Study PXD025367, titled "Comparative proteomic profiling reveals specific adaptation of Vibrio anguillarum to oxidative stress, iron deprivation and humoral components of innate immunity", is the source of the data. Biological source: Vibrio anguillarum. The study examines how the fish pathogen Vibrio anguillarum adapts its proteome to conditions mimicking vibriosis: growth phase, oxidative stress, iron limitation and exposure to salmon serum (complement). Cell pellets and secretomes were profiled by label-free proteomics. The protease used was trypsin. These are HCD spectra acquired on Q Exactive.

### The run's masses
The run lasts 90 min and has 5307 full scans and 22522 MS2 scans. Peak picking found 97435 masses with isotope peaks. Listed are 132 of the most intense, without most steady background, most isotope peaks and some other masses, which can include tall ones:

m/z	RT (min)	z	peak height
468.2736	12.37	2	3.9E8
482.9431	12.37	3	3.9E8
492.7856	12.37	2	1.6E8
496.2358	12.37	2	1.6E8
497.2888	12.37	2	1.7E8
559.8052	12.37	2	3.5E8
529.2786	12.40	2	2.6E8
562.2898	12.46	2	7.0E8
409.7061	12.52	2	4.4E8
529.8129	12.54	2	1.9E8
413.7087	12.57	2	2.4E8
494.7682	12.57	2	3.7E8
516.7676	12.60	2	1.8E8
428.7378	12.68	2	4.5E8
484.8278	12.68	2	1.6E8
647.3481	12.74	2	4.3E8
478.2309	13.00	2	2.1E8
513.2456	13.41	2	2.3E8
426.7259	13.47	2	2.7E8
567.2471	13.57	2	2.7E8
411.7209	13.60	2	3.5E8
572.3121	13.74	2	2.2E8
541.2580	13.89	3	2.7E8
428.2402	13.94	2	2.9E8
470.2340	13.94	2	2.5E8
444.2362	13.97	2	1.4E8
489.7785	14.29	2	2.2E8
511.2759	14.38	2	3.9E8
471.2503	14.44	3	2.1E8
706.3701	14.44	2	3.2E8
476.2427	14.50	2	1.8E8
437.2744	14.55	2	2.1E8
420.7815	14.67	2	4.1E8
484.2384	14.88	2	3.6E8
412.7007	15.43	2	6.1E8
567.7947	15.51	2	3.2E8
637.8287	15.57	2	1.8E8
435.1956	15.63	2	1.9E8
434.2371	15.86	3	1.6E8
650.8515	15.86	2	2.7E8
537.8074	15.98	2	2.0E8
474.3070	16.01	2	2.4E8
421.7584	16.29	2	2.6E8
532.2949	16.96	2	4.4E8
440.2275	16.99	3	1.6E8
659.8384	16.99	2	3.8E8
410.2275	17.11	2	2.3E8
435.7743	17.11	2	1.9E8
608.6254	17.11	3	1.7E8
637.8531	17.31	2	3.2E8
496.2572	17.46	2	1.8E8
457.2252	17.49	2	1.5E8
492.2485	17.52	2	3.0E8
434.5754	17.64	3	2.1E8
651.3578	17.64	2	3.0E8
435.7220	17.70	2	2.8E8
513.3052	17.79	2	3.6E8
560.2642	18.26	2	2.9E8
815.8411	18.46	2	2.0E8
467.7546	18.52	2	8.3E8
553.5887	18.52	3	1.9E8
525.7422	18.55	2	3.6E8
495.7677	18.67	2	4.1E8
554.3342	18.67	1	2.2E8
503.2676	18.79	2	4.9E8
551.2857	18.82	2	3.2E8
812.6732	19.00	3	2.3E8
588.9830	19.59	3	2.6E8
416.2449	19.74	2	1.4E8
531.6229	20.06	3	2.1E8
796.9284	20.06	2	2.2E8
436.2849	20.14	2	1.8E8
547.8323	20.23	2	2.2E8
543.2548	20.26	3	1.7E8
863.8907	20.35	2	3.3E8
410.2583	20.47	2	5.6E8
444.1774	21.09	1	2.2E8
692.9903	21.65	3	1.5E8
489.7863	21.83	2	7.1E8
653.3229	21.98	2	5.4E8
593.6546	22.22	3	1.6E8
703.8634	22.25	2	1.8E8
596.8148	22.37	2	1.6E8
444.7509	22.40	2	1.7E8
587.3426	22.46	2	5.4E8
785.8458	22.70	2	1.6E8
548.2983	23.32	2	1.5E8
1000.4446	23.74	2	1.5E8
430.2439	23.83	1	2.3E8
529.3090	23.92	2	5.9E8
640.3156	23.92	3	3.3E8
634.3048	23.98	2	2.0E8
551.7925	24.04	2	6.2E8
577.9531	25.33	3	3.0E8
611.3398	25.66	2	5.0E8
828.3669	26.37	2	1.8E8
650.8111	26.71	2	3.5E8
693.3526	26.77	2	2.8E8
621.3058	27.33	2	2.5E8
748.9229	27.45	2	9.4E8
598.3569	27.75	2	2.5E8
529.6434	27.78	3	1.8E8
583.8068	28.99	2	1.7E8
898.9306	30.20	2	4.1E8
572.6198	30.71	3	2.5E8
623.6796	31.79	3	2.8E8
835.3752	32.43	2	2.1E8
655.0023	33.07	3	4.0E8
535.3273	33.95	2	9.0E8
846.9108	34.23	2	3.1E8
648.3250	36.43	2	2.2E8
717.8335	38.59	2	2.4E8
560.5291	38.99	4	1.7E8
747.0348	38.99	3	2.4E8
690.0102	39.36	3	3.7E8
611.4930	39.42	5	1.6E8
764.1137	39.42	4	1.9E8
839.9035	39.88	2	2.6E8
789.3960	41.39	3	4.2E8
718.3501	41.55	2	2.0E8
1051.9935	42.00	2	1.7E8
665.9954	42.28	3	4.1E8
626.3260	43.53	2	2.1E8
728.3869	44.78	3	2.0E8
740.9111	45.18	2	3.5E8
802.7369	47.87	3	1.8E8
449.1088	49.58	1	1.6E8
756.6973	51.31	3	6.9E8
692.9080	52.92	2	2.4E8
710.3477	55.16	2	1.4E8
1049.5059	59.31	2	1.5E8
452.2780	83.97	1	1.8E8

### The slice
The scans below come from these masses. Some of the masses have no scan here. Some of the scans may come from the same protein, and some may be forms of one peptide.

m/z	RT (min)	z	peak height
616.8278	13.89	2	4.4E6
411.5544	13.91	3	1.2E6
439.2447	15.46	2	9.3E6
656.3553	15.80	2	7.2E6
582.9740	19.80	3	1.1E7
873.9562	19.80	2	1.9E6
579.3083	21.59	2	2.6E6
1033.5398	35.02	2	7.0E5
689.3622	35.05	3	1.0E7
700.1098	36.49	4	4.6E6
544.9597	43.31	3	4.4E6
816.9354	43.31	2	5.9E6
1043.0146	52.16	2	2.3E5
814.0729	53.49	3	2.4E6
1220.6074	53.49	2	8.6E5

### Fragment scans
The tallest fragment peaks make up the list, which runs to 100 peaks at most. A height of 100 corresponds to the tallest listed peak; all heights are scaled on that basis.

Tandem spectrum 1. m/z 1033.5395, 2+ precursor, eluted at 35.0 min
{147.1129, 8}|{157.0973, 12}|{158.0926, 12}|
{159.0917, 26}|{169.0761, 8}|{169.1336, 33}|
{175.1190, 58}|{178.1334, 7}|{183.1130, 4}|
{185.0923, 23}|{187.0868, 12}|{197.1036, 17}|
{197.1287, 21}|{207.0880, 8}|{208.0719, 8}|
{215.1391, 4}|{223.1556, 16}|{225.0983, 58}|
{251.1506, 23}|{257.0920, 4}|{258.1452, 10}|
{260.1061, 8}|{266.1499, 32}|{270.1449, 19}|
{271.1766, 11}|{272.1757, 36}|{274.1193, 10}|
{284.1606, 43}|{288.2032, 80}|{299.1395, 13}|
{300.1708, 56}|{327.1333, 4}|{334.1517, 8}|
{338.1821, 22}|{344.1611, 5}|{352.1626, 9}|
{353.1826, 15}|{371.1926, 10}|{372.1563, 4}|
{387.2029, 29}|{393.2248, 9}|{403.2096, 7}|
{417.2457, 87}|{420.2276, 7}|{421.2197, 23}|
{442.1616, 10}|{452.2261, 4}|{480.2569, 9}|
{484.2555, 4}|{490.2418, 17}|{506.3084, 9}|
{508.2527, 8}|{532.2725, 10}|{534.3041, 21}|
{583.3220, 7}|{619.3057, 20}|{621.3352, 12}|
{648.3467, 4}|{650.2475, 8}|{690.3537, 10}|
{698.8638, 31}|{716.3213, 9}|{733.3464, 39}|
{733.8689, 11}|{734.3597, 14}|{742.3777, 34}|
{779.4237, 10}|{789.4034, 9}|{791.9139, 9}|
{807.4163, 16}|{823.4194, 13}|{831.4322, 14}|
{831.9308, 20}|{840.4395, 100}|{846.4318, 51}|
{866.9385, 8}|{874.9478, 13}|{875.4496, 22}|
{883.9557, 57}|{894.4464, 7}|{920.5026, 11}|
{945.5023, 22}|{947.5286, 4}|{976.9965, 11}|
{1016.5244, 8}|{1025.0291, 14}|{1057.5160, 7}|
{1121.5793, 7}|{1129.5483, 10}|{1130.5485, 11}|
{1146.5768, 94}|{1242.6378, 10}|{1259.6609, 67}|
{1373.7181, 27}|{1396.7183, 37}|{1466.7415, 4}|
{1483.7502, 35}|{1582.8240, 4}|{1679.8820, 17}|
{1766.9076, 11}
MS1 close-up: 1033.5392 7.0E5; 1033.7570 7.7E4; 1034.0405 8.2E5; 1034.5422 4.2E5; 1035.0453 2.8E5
Best candidate: IWSPVSHLNSVLNSDELR, probability 99%
Interpreted peaks: y15++ (840.44) | y10+ (1146.58) | y3+ (417.25) | y2+ (288.20) | y11+ (1259.66) | internal SH (225.10) | y1+ (175.12) | y16++ (883.96) | b2+ (300.17) | y7+ (846.43) | internal SPV (284.16) | y6+ (733.35) | y12+ (1396.72) | a2+ (272.18) | y13+ (1483.75) | y13++ (742.38) | internal PV-CO (169.13) | internal SPV-H2O (266.15) | y12++ (698.86) | b3+ (387.20) | immonium W (159.09) | internal SP (185.09) | internal PVSH (421.22) | internal HL (251.15) | internal SHL (338.18) | y16-NH3++ (875.45) | y8+ (945.50) | internal PVSHL (534.30) | internal PV (197.13) | y15-NH3++ (831.93) | y5+ (619.31) | y15+ (1679.88) | internal SH-CO (197.10) | internal HL-CO (223.16) | b7+ (807.42) | p-NH3++ (1025.03) | y15-H2O++ (831.43) | y16-H2O++ (874.95) | internal SP-CO (157.10) | y1-NH3+ (158.09) | y16+ (1766.91) | y13-NH3++ (733.87) | b8+ (920.50) | y2-NH3+ (271.18) | y10-NH3+ M+1 (1130.55) | y17++ (977.00) | y4+ (532.27) | internal SPVS (371.19) | internal WS (274.12) | a7+ (779.42) | y10-NH3+ (1129.55) | y12-NH3++ (690.35) | y11-NH3+ (1242.64) | b7-H2O+ (789.40) | y14++ (791.91) | y6-NH3+ (716.32) | y9-NH3++ (508.25) | internal SH-H2O (207.09) | b9-H2O+ (1016.52) | b5+ (583.32) | b10+ (1121.58) | y14+ (1582.82) | internal PVSHLN (648.35) | internal SHLN (452.23) | b4+ (484.26)

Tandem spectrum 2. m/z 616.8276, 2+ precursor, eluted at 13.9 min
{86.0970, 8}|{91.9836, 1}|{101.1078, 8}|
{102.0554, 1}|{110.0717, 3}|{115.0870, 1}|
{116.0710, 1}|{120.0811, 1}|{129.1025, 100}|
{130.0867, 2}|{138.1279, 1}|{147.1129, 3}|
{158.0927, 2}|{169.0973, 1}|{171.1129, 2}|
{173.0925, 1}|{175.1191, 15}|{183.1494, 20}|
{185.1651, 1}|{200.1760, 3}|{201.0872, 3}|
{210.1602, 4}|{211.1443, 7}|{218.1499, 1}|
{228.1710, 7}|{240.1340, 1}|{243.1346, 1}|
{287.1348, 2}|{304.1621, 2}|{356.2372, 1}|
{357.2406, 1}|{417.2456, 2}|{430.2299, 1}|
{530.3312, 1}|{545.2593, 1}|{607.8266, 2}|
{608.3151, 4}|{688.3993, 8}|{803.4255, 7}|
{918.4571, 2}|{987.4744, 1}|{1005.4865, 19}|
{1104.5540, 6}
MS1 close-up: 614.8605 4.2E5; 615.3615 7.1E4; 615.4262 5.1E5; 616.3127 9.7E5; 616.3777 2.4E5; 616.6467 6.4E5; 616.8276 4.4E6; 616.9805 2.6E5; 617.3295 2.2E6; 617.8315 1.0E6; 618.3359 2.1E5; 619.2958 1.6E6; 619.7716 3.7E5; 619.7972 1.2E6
Best candidate: KVSDDASLIER, probability 99%
Interpreted peaks: y9+ (1005.49) | y1+ (175.12) | y6+ (688.40) | a1+ (101.11) | immonium L/I (86.10) | b2-NH3+ (211.14) | b2+ (228.17) | y7+ (803.43) | y10+ (1104.55) | b2-H2O+ (210.16) | p-NH3++ (608.32) | a2+ (200.18) | p-H2O++ (607.83) | y8+ (918.46) | y1-NH3+ (158.09) | y2-NH3+ (287.13) | y2+ (304.16) | y3+ (417.25) | y9-H2O+ (987.47) | b4+ (430.23) | immonium E (102.06) | y4+ (530.33) | internal IE (243.13) | b5+ (545.26)

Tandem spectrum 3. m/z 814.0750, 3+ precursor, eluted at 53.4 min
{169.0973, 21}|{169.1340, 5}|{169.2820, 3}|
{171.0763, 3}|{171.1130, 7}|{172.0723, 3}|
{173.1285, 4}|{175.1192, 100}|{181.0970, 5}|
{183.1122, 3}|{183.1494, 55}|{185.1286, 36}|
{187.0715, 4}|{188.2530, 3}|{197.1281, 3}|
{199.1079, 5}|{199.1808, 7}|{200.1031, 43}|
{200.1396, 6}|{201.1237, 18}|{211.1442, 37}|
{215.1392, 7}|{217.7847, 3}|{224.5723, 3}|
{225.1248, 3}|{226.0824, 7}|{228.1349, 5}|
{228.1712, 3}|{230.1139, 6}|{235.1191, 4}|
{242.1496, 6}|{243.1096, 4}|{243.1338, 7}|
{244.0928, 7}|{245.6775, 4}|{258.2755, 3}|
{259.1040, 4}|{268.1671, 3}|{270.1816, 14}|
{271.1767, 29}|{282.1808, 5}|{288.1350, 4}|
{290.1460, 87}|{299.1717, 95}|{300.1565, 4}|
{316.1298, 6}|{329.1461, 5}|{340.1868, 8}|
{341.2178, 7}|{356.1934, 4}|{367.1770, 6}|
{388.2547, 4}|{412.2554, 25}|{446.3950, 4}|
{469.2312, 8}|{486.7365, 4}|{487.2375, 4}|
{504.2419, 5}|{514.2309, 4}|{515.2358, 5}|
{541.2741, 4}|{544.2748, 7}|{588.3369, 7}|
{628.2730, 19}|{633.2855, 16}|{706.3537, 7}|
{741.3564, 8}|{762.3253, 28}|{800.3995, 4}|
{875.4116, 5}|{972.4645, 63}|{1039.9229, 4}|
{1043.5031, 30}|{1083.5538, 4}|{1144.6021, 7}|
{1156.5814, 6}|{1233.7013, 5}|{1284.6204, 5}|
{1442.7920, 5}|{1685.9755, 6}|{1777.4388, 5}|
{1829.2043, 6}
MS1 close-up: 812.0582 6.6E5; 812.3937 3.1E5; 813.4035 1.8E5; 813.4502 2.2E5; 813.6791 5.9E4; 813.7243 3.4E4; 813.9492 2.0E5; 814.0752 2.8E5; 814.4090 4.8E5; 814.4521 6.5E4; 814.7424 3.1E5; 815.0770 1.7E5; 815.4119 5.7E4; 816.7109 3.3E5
Best candidate: LAGNSTPTWENLIAPIEEVDDR, probability 99%
Interpreted peaks: y1+ (175.12) | y2+ (290.15) | y8+ (972.46) | b2+ (185.13) | y9+ (1043.50) | y6+ (762.33) | internal NLIA (412.26) | internal PTWEN (628.27) | y5+ (633.29) | internal PTWENL (741.36) | internal PIEE (469.23) | internal PIE (340.19) | b6+ (544.27) | internal NLI (341.22) | b3+ (242.15) | y10+ (1156.58) | y7+ (875.41) | internal IAP (282.18) | b12+ (1284.62) | y4+ (504.24) | internal GNS (259.10) | internal PTWE (514.23) | internal AGN (243.11) | y8++ M+1 (487.24) | internal TPT (300.16) | b4+ (356.19) | y8++ (486.74)

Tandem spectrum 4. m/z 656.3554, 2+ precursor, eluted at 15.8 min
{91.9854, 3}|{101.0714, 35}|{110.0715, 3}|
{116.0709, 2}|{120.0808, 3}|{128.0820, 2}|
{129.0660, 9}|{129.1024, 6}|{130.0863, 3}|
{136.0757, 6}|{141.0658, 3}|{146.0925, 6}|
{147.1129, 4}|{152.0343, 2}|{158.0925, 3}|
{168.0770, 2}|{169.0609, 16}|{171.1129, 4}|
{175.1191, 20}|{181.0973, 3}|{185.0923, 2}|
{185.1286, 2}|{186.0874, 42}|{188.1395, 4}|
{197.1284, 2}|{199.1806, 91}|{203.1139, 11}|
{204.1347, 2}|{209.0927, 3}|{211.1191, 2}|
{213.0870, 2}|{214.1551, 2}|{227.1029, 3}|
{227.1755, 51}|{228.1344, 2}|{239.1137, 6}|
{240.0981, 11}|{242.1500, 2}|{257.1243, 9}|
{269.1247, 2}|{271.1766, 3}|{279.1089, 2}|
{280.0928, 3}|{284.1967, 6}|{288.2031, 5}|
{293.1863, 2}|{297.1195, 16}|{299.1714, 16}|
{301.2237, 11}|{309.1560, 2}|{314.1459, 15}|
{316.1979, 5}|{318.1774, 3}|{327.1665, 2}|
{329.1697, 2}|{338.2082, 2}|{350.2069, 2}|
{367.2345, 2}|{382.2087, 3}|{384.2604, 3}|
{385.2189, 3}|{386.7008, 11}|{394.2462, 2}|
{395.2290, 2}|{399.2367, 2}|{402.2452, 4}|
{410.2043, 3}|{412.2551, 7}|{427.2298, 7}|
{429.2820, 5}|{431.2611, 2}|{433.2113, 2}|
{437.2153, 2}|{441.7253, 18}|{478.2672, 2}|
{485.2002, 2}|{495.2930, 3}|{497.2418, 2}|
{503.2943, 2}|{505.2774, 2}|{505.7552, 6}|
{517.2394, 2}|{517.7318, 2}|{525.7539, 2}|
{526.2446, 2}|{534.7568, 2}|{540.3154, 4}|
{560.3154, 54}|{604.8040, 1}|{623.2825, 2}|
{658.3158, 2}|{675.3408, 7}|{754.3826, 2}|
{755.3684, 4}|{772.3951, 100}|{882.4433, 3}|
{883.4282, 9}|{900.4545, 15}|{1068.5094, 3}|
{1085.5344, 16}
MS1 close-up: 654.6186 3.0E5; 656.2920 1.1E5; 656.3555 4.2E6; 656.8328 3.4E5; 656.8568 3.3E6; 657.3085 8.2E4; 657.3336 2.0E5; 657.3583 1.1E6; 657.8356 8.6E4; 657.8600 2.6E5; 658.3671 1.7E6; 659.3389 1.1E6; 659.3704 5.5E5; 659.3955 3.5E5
Best candidate: LLGQQPDGTNIR, probability 99%
Interpreted peaks: y7+ (772.40) | a2+ (199.18) | y5+ (560.32) | b2+ (227.18) | internal GQ (186.09) | immonium Q (101.07) | y1+ (175.12) | y8-H2O++ (441.73) | internal LGQ (299.17) | y10+ (1085.53) | internal GQQ (314.15) | y8+ (900.45) | y7++ (386.70) | internal QQ (257.12) | y8-NH3+ (883.43) | b4+ (412.26) | y6+ (675.34) | internal LGQQ (427.23) | y9-H2O++ (505.76) | b3+ (284.20) | y2+ (288.20) | y3+ (402.25) | internal LG (171.11) | b5+ (540.32) | y7-NH3+ (755.37) | y8-H2O+ (882.44) | y10-NH3+ (1068.51) | y3-NH3+ (385.22) | a4+ (384.26) | y1-NH3+ (158.09) | y2-NH3+ (271.18) | internal PDGTN (485.20) | b4-H2O+ (394.25) | y7-H2O+ (754.38) | y4+ (503.29) | y10-NH3++ (534.76) | internal PD (213.09) | b4-NH3+ (395.23) | y6-H2O++ (329.17) | y6-NH3+ (658.32) | internal NI (228.13) | internal PD-CO (185.09)

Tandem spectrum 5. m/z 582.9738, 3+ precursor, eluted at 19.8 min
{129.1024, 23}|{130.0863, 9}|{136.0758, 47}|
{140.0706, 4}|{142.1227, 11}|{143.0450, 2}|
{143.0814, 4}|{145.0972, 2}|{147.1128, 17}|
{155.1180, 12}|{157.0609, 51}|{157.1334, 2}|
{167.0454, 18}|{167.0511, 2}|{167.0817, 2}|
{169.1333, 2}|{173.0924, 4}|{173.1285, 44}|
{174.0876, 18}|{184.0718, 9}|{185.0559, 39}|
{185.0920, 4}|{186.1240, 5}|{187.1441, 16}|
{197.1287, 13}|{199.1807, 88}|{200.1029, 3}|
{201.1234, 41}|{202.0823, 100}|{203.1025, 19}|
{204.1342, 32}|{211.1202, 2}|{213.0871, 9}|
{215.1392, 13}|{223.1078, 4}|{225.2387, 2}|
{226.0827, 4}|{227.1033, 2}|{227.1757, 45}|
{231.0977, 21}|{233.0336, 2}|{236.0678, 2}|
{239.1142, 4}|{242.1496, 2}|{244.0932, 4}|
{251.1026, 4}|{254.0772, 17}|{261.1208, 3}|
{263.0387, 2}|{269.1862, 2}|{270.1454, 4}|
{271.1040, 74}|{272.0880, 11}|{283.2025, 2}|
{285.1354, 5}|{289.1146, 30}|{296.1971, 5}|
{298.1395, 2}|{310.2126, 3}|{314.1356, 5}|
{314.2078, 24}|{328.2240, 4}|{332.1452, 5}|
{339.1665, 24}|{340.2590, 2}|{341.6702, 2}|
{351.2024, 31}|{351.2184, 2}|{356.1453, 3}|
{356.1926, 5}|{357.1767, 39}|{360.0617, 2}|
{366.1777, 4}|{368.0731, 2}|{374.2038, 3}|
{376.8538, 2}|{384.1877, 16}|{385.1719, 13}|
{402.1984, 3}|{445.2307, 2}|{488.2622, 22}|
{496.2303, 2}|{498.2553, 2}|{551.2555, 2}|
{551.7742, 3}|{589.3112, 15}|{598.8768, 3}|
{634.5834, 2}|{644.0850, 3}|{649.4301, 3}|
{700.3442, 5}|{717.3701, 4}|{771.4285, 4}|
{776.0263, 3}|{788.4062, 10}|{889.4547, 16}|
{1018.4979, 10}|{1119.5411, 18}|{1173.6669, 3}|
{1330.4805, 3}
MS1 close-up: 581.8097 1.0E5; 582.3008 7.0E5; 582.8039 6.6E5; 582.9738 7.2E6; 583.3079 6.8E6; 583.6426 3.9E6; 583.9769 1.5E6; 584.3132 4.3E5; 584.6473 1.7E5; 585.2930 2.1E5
Best candidate: SNSIIITETAQTHFGK, probability 99%
Interpreted peaks: b2+ (202.08) | internal II-CO (199.18) | b3-H2O+ (271.10) | internal II (227.18) | internal SI-CO (173.13) | internal SI (201.12) | b2-NH3+ (185.06) | y2+ (204.13) | y3+ (351.20) | b3+ (289.11) | internal SII (314.21) | y1-H2O+ (129.10) | y4+ (488.26) | internal TE (231.10) | internal TE-CO (203.10) | y10+ (1119.54) | a2+ (174.09) | y1+ (147.11) | y8+ (889.45) | b4-H2O+ (384.19) | internal IT-CO (187.14) | y5+ (589.31) | b4-NH3+ (385.17) | internal IT (215.14) | internal IT-H2O (197.13) | b3-NH3+ (272.09) | y7+ (788.41) | y9+ (1018.50) | b2-H2O+ (184.07) | y1-NH3+ (130.09) | internal TE-H2O (213.09) | internal HF (285.14) | y2-H2O+ (186.12) | internal TET-H2O (314.14) | internal TET (332.15) | internal SII-H2O (296.20) | y6-NH3+ (700.34) | internal IIT (328.22) | internal TH (239.11) | y6+ (717.37) | internal TA (173.09) | internal IIT-H2O (310.21) | b4+ (402.20) | internal AQ (200.10) | a4+ (374.20) | a3+ (261.12) | y8++ (445.23) | b5-NH3+ (498.26) | internal III (340.26) | internal TA-CO (145.10) | internal TH-CO (211.12)

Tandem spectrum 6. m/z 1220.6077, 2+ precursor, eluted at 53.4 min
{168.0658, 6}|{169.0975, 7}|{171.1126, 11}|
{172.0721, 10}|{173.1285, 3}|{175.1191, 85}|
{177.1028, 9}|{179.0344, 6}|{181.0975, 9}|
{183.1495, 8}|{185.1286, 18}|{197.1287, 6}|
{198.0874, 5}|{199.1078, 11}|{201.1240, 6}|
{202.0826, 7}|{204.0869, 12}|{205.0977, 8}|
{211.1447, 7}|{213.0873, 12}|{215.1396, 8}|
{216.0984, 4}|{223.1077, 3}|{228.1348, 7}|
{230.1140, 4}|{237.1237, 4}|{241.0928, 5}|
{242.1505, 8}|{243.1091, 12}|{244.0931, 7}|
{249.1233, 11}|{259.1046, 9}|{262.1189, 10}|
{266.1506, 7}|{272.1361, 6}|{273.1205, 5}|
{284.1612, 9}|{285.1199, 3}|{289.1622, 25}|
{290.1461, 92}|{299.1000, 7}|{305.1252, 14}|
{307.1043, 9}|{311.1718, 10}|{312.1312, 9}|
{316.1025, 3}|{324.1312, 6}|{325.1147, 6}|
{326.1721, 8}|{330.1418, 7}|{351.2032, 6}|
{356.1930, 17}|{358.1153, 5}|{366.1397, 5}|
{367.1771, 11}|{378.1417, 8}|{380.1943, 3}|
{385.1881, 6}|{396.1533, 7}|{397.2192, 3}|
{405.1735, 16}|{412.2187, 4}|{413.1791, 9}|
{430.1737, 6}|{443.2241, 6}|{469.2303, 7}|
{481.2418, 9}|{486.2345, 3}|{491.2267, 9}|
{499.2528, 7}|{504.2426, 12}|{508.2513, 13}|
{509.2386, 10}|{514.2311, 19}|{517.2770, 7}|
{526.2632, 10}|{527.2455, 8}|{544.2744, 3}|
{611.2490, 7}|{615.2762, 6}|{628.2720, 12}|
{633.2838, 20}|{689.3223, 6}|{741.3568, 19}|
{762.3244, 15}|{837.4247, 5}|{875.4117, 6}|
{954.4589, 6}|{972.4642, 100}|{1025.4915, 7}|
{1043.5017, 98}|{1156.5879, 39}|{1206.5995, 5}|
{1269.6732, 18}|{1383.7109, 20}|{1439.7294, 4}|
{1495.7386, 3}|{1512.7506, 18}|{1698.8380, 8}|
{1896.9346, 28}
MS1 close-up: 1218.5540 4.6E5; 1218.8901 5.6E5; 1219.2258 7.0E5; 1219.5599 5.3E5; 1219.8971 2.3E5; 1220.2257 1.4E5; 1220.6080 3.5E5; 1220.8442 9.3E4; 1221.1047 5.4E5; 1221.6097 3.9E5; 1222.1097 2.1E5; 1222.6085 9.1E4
The same neutral mass as scan 3, at another charge and at about the same time. Shared peaks include that scan's y2+, y4+, y5+, y6+, y7+, y8+, y9+ and y10+.
Best candidate: LAGNSTPTWENLIAPIEEVDDR, probability 99%
Interpreted peaks: y8+ (972.46) | y9+ (1043.50) | y2+ (290.15) | y1+ (175.12) | y10+ (1156.59) | y16+ (1896.93) | y12+ (1383.71) | y5+ (633.28) | internal PTWE (514.23) | internal PTWENL (741.36) | y13+ (1512.75) | y11+ (1269.67) | b2+ (185.13) | b4+ (356.19) | y3+ (405.17) | y6+ (762.32) | y4+ (504.24) | internal AGN (243.11) | internal PTWEN (628.27) | internal PTW-H2O (367.18) | internal TP (199.11) | internal TP-CO (171.11) | b6-H2O+ (526.26) | internal GN (172.07) | internal GNS (259.10) | internal TP-H2O (181.10) | b3+ (242.15) | internal PI-CO (183.15) | b6-NH3+ (527.25) | y14+ (1698.84) | internal NL (228.13) | internal PI (211.14) | y9-H2O+ (1025.49) | internal PIEE (469.23) | internal NS (202.08) | internal AP (169.10) | internal AGNS (330.14) | internal EN (244.09) | y5-H2O+ (615.28) | y8-H2O+ (954.46) | internal WEN (430.17) | internal PTW (385.19) | y7+ (875.41) | y2-H2O+ (272.14) | b5+ (443.22) | y2-NH3+ (273.12) | internal GNS-H2O (241.09) | internal EN-CO (216.10) | b6+ (544.27) | y4-H2O+ (486.23) | y13-NH3+ (1495.74)

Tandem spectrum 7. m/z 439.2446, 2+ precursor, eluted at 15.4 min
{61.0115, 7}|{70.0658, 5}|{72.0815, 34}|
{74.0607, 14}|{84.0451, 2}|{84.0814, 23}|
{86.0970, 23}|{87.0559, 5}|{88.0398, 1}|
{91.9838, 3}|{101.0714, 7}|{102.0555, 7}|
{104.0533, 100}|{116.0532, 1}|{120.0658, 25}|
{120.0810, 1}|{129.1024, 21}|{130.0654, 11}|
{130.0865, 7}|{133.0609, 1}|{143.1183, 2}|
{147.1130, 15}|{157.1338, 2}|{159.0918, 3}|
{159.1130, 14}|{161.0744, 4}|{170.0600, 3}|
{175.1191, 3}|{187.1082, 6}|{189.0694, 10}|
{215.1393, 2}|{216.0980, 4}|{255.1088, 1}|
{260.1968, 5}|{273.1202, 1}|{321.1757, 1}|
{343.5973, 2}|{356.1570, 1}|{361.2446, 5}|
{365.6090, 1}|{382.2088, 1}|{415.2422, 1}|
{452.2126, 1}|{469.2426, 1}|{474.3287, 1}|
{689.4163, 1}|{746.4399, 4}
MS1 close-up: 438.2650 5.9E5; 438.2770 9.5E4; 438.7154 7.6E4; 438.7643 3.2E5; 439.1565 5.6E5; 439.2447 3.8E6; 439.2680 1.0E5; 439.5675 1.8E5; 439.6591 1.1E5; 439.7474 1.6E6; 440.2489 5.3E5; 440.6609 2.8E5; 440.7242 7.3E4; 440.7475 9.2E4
Best candidate: MGSQLTLK, probability 99%
Interpreted peaks: immonium M (104.05) | immonium K-NH3 (84.08) | immonium L/I (86.10) | y1-H2O+ (129.10) | y1+ (147.11) | immonium T (74.06) | b2+ (189.07) | y1-NH3+ (130.09) | immonium Q (101.07) | y2+ (260.20) | y3+ (361.24) | a2+ (161.07) | internal SQ (216.10) | y7+ (746.44) | internal LT (215.14) | immonium Q-NH3 (84.05) | internal GSQ (273.12) | y6+ (689.42) | internal GSQ-H2O (255.11) | y4+ (474.33)

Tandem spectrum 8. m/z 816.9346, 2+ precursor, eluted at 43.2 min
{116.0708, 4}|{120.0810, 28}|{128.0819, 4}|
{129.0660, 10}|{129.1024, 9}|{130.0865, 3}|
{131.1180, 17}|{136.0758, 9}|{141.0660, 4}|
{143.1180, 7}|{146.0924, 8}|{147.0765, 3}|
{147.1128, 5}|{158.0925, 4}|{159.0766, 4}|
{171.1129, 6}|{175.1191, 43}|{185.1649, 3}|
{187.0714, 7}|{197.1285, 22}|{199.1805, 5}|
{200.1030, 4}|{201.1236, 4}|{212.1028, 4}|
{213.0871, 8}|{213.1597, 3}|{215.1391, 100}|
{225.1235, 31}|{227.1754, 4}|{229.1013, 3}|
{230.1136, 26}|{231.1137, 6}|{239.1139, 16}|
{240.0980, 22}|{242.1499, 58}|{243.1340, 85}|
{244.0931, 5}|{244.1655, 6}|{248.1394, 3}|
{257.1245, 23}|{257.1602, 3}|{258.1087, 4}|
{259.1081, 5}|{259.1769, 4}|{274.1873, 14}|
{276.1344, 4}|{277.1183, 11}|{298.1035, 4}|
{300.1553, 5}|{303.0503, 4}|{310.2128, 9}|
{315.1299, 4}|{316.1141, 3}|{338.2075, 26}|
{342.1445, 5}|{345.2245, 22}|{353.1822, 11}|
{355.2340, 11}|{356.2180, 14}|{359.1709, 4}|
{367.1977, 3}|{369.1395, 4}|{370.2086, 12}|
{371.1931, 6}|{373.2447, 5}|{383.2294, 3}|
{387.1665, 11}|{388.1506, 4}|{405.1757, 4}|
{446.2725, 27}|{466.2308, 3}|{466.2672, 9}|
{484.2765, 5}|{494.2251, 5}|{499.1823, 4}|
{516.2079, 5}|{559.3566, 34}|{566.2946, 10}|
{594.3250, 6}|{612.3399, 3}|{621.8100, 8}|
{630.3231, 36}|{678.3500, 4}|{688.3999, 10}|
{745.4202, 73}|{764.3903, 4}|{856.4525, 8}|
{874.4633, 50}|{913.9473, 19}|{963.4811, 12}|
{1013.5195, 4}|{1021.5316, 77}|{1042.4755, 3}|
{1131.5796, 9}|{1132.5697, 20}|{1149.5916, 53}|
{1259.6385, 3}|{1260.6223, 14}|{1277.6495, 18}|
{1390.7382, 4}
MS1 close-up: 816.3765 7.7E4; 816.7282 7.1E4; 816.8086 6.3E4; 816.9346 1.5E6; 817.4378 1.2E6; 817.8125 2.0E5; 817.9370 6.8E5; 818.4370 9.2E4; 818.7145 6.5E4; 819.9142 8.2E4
Best candidate: ELLQQFEGELTAVR, probability 99%
Interpreted peaks: a2+ (215.14) | b2+ (243.13) | y9+ (1021.53) | y7+ (745.42) | internal LQ (242.15) | y10+ (1149.59) | y8+ (874.46) | y1+ (175.12) | y11-H2O++ (630.32) | y5+ (559.36) | b2-H2O+ (225.12) | immonium F (120.08) | y4+ (446.27) | b3-H2O+ (338.21) | internal QQ (257.12) | y3+ (345.22) | y10-NH3+ (1132.57) | y11+ (1277.65) | y2+ (274.19) | b3+ (356.22) | y11-NH3+ (1260.62) | internal LQQ (370.21) | internal FE (277.12) | internal LLQ (355.23) | internal QFE-H2O (387.17) | y10-H2O++ (566.29) | y6+ (688.40) | y10-H2O+ (1131.58) | b4-H2O+ (466.27) | y8-H2O+ (856.45) | internal AV-CO (143.12) | internal EG (187.07) | internal AV (171.11) | b5-H2O+ (594.33) | b4+ (484.28) | internal LL-CO (199.18) | internal FE-H2O (259.11) | internal GEL (300.16) | y12+ (1390.74) | internal EGE-H2O (298.10) | internal QFE (405.18) | internal QF (276.13) | internal EG-CO (159.08) | y1-NH3+ (158.09) | internal LL (227.18) | internal QF-CO (248.14) | b5+ (612.34) | y11-H2O+ (1259.64) | y2-NH3+ (257.16) | internal EGE (316.11)

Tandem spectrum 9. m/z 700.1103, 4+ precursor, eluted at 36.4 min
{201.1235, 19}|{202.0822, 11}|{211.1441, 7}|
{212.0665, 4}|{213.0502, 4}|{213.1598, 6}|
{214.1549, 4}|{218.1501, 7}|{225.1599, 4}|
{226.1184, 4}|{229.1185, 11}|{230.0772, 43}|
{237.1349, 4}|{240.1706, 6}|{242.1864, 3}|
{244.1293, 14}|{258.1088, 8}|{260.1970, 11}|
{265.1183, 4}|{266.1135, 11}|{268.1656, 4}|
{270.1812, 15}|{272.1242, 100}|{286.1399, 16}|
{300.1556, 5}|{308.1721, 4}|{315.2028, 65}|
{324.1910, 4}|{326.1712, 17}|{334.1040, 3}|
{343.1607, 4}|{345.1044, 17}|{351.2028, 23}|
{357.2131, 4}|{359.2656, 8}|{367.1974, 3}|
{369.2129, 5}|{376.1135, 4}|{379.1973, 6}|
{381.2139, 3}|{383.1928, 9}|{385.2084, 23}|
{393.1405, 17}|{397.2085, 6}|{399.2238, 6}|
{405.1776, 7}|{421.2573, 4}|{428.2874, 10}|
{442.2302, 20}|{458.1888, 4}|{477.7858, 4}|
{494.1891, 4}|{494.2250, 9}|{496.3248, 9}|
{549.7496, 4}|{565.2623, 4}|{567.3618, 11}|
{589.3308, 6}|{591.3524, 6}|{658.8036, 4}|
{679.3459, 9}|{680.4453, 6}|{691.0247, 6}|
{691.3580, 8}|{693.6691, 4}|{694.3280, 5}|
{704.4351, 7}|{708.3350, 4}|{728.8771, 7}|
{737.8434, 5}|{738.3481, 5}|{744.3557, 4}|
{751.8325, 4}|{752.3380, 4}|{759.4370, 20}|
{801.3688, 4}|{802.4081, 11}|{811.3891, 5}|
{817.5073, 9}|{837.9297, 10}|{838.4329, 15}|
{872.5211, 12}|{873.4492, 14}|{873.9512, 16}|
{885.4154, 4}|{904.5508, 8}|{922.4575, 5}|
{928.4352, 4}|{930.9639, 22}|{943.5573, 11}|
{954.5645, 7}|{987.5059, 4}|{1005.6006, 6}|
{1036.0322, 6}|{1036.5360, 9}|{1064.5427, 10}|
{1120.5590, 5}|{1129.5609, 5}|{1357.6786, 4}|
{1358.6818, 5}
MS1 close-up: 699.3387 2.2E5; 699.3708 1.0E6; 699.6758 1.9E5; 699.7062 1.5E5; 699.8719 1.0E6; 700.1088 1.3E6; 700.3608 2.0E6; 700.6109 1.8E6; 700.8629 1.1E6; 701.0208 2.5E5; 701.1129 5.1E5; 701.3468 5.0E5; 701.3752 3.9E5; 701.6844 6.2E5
Best candidate: unidentified

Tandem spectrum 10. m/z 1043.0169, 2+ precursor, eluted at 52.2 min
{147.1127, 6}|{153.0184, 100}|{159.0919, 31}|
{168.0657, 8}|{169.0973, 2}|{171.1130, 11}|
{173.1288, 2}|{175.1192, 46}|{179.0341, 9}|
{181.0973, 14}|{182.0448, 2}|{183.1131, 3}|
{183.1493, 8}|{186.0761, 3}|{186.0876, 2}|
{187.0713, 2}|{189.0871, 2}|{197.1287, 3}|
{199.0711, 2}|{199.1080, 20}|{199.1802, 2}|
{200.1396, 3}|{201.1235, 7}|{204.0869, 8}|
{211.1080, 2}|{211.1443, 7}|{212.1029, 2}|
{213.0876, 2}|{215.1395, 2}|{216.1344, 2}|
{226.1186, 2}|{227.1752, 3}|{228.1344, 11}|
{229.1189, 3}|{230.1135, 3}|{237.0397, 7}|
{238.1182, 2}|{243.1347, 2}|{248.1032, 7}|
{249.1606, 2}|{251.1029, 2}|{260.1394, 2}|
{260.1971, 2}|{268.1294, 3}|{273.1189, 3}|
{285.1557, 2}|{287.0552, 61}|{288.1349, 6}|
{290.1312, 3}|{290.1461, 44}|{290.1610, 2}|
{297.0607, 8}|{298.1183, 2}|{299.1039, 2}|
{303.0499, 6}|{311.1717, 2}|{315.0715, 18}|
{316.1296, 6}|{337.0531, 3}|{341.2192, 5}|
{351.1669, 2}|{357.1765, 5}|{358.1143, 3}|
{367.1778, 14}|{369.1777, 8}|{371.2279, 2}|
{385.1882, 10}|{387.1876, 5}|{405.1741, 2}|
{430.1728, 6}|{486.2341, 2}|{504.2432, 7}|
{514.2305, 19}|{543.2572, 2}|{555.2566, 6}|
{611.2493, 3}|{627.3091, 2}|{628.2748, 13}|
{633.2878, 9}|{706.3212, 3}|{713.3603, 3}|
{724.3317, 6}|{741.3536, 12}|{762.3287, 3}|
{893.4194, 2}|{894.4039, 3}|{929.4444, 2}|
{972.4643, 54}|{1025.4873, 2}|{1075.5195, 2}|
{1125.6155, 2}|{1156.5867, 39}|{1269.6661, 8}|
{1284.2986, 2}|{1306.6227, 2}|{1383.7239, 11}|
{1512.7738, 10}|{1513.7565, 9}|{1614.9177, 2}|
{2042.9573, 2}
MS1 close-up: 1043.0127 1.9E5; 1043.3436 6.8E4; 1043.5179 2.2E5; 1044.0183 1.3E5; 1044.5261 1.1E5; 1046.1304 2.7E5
Relative to scan 6, this peptide measures about 355.18 Da lighter. Shared peaks include scan 6's y4+, y5+, y6+, y8+, y10+, y11+, y12+ and y13+. Shifted by that mass: that scan's b6+ to 189.09 (b2+ here).
Best candidate: STPTWENLIAPIEEVDDR, probability 99%
Interpreted peaks: y8+ (972.46) | y1+ (175.12) | y2+ (290.15) | y10+ (1156.59) | immonium W (159.09) | internal PTWE (514.23) | internal PTW-H2O (367.18) | internal PTWEN (628.27) | internal PTWENL (741.35) | y12+ (1383.72) | internal PTW (385.19) | y13+ (1512.77) | y5+ (633.29) | b4-H2O+ (369.18) | y11+ (1269.67) | y4+ (504.24) | b5-H2O+ (555.26) | internal WEN (430.17) | b4+ (387.19) | internal NLI (341.22) | internal ENL (357.18) | b3-H2O+ (268.13) | y2-NH3+ (273.12) | y6+ (762.33) | y3+ (405.17) | internal WENL (543.26) | y4-H2O+ (486.23) | b9-NH3+ (1025.49) | b2+ (189.09) | b8+ (929.44)

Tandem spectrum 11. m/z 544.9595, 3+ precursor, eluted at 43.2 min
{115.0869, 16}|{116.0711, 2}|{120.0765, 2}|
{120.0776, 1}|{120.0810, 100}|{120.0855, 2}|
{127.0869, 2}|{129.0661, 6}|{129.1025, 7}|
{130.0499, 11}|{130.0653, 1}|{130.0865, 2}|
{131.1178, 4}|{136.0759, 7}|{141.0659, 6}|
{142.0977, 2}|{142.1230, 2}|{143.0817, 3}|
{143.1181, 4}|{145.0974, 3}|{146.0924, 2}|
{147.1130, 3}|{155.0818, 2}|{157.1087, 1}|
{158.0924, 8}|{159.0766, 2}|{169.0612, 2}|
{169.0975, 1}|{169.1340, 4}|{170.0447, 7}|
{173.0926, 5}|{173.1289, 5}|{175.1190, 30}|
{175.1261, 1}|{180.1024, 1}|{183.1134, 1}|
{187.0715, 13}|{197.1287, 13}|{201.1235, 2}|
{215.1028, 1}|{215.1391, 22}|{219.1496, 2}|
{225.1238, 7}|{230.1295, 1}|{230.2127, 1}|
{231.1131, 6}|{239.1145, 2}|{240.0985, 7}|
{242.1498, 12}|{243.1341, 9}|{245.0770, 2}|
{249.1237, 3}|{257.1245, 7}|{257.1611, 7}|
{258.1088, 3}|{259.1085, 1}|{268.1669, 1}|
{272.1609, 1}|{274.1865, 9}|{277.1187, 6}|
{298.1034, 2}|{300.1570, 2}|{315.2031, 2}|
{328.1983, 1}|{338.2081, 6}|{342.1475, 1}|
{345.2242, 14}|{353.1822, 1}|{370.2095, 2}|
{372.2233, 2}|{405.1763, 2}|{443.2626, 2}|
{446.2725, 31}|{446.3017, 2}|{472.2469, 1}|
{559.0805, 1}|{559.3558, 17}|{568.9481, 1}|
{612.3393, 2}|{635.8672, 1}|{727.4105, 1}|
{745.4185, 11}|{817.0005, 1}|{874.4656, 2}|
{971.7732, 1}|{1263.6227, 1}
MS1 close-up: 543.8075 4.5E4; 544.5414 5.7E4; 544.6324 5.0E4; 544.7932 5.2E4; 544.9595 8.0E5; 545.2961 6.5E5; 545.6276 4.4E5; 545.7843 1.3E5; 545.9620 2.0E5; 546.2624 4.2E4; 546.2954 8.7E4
The same neutral mass as scan 8, at another charge and at about the same time. Shared peaks include that scan's b5+, y1+, y2+, y3+, y4+, y5+, y7+ and y8+.
Best candidate: ELLQQFEGELTAVR, probability 99%
Interpreted peaks: immonium F (120.08) | y4+ (446.27) | y1+ (175.12) | a2+ (215.14) | y5+ (559.36) | y3+ (345.22) | internal EG (187.07) | internal LQ (242.15) | y7+ (745.42) | y2+ (274.19) | b2+ (243.13) | y1-NH3+ (158.09) | internal QQ (257.12) | b2-H2O+ (225.12) | y2-NH3+ (257.16) | b3-H2O+ (338.21) | internal FE (277.12) | internal TA (173.09) | internal FE-CO (249.12) | internal TA-CO (145.10) | internal EG-CO (159.08) | internal LQQ (370.21) | internal EG-H2O (169.06) | internal QFE (405.18) | internal TA-H2O (155.08) | y8+ (874.47) | b5+ (612.34) | internal GEL (300.16) | internal FE-H2O (259.11) | internal TAV (272.16) | y7-H2O+ (727.41) | y1-H2O+ (157.11) | y3-NH3+ (328.20)

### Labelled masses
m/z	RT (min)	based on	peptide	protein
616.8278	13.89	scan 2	KVSDDASLIER	nfuA
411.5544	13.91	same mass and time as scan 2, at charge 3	KVSDDASLIER	nfuA
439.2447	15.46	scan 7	MGSQLTLK	nfuA
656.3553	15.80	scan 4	LLGQQPDGTNIR	nfuA
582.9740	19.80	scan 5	SNSIIITETAQTHFGK	nfuA
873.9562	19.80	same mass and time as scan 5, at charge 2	SNSIIITETAQTHFGK	nfuA
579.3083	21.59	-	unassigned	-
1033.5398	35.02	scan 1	IWSPVSHLNSVLNSDELR	oligopeptidase A (A0AAW4B094)
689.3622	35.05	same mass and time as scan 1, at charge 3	IWSPVSHLNSVLNSDELR	oligopeptidase A (A0AAW4B094)
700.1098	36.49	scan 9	unassigned	-
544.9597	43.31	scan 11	ELLQQFEGELTAVR	nfuA
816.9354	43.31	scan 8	ELLQQFEGELTAVR	nfuA
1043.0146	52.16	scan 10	STPTWENLIAPIEEVDDR	oligopeptidase A (A0AAW4B094)
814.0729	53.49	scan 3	LAGNSTPTWENLIAPIEEVDDR	oligopeptidase A (A0AAW4B094)
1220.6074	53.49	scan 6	LAGNSTPTWENLIAPIEEVDDR	oligopeptidase A (A0AAW4B094)

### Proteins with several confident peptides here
- Scans 1, 3, 6 and 10: 3 peptides of oligopeptidase A (EAY07_17180, A0AAW4B094). These scans cover residues 41-62 and 66-83 of its 680 residues.
- Scans 2, 4, 5, 7, 8 and 11: 5 peptides of Fe/S biogenesis protein NfuA (nfuA, A0A191W0U1). These scans cover residues 2-29, 88-95, 103-113 and 169-182 of its 195 residues.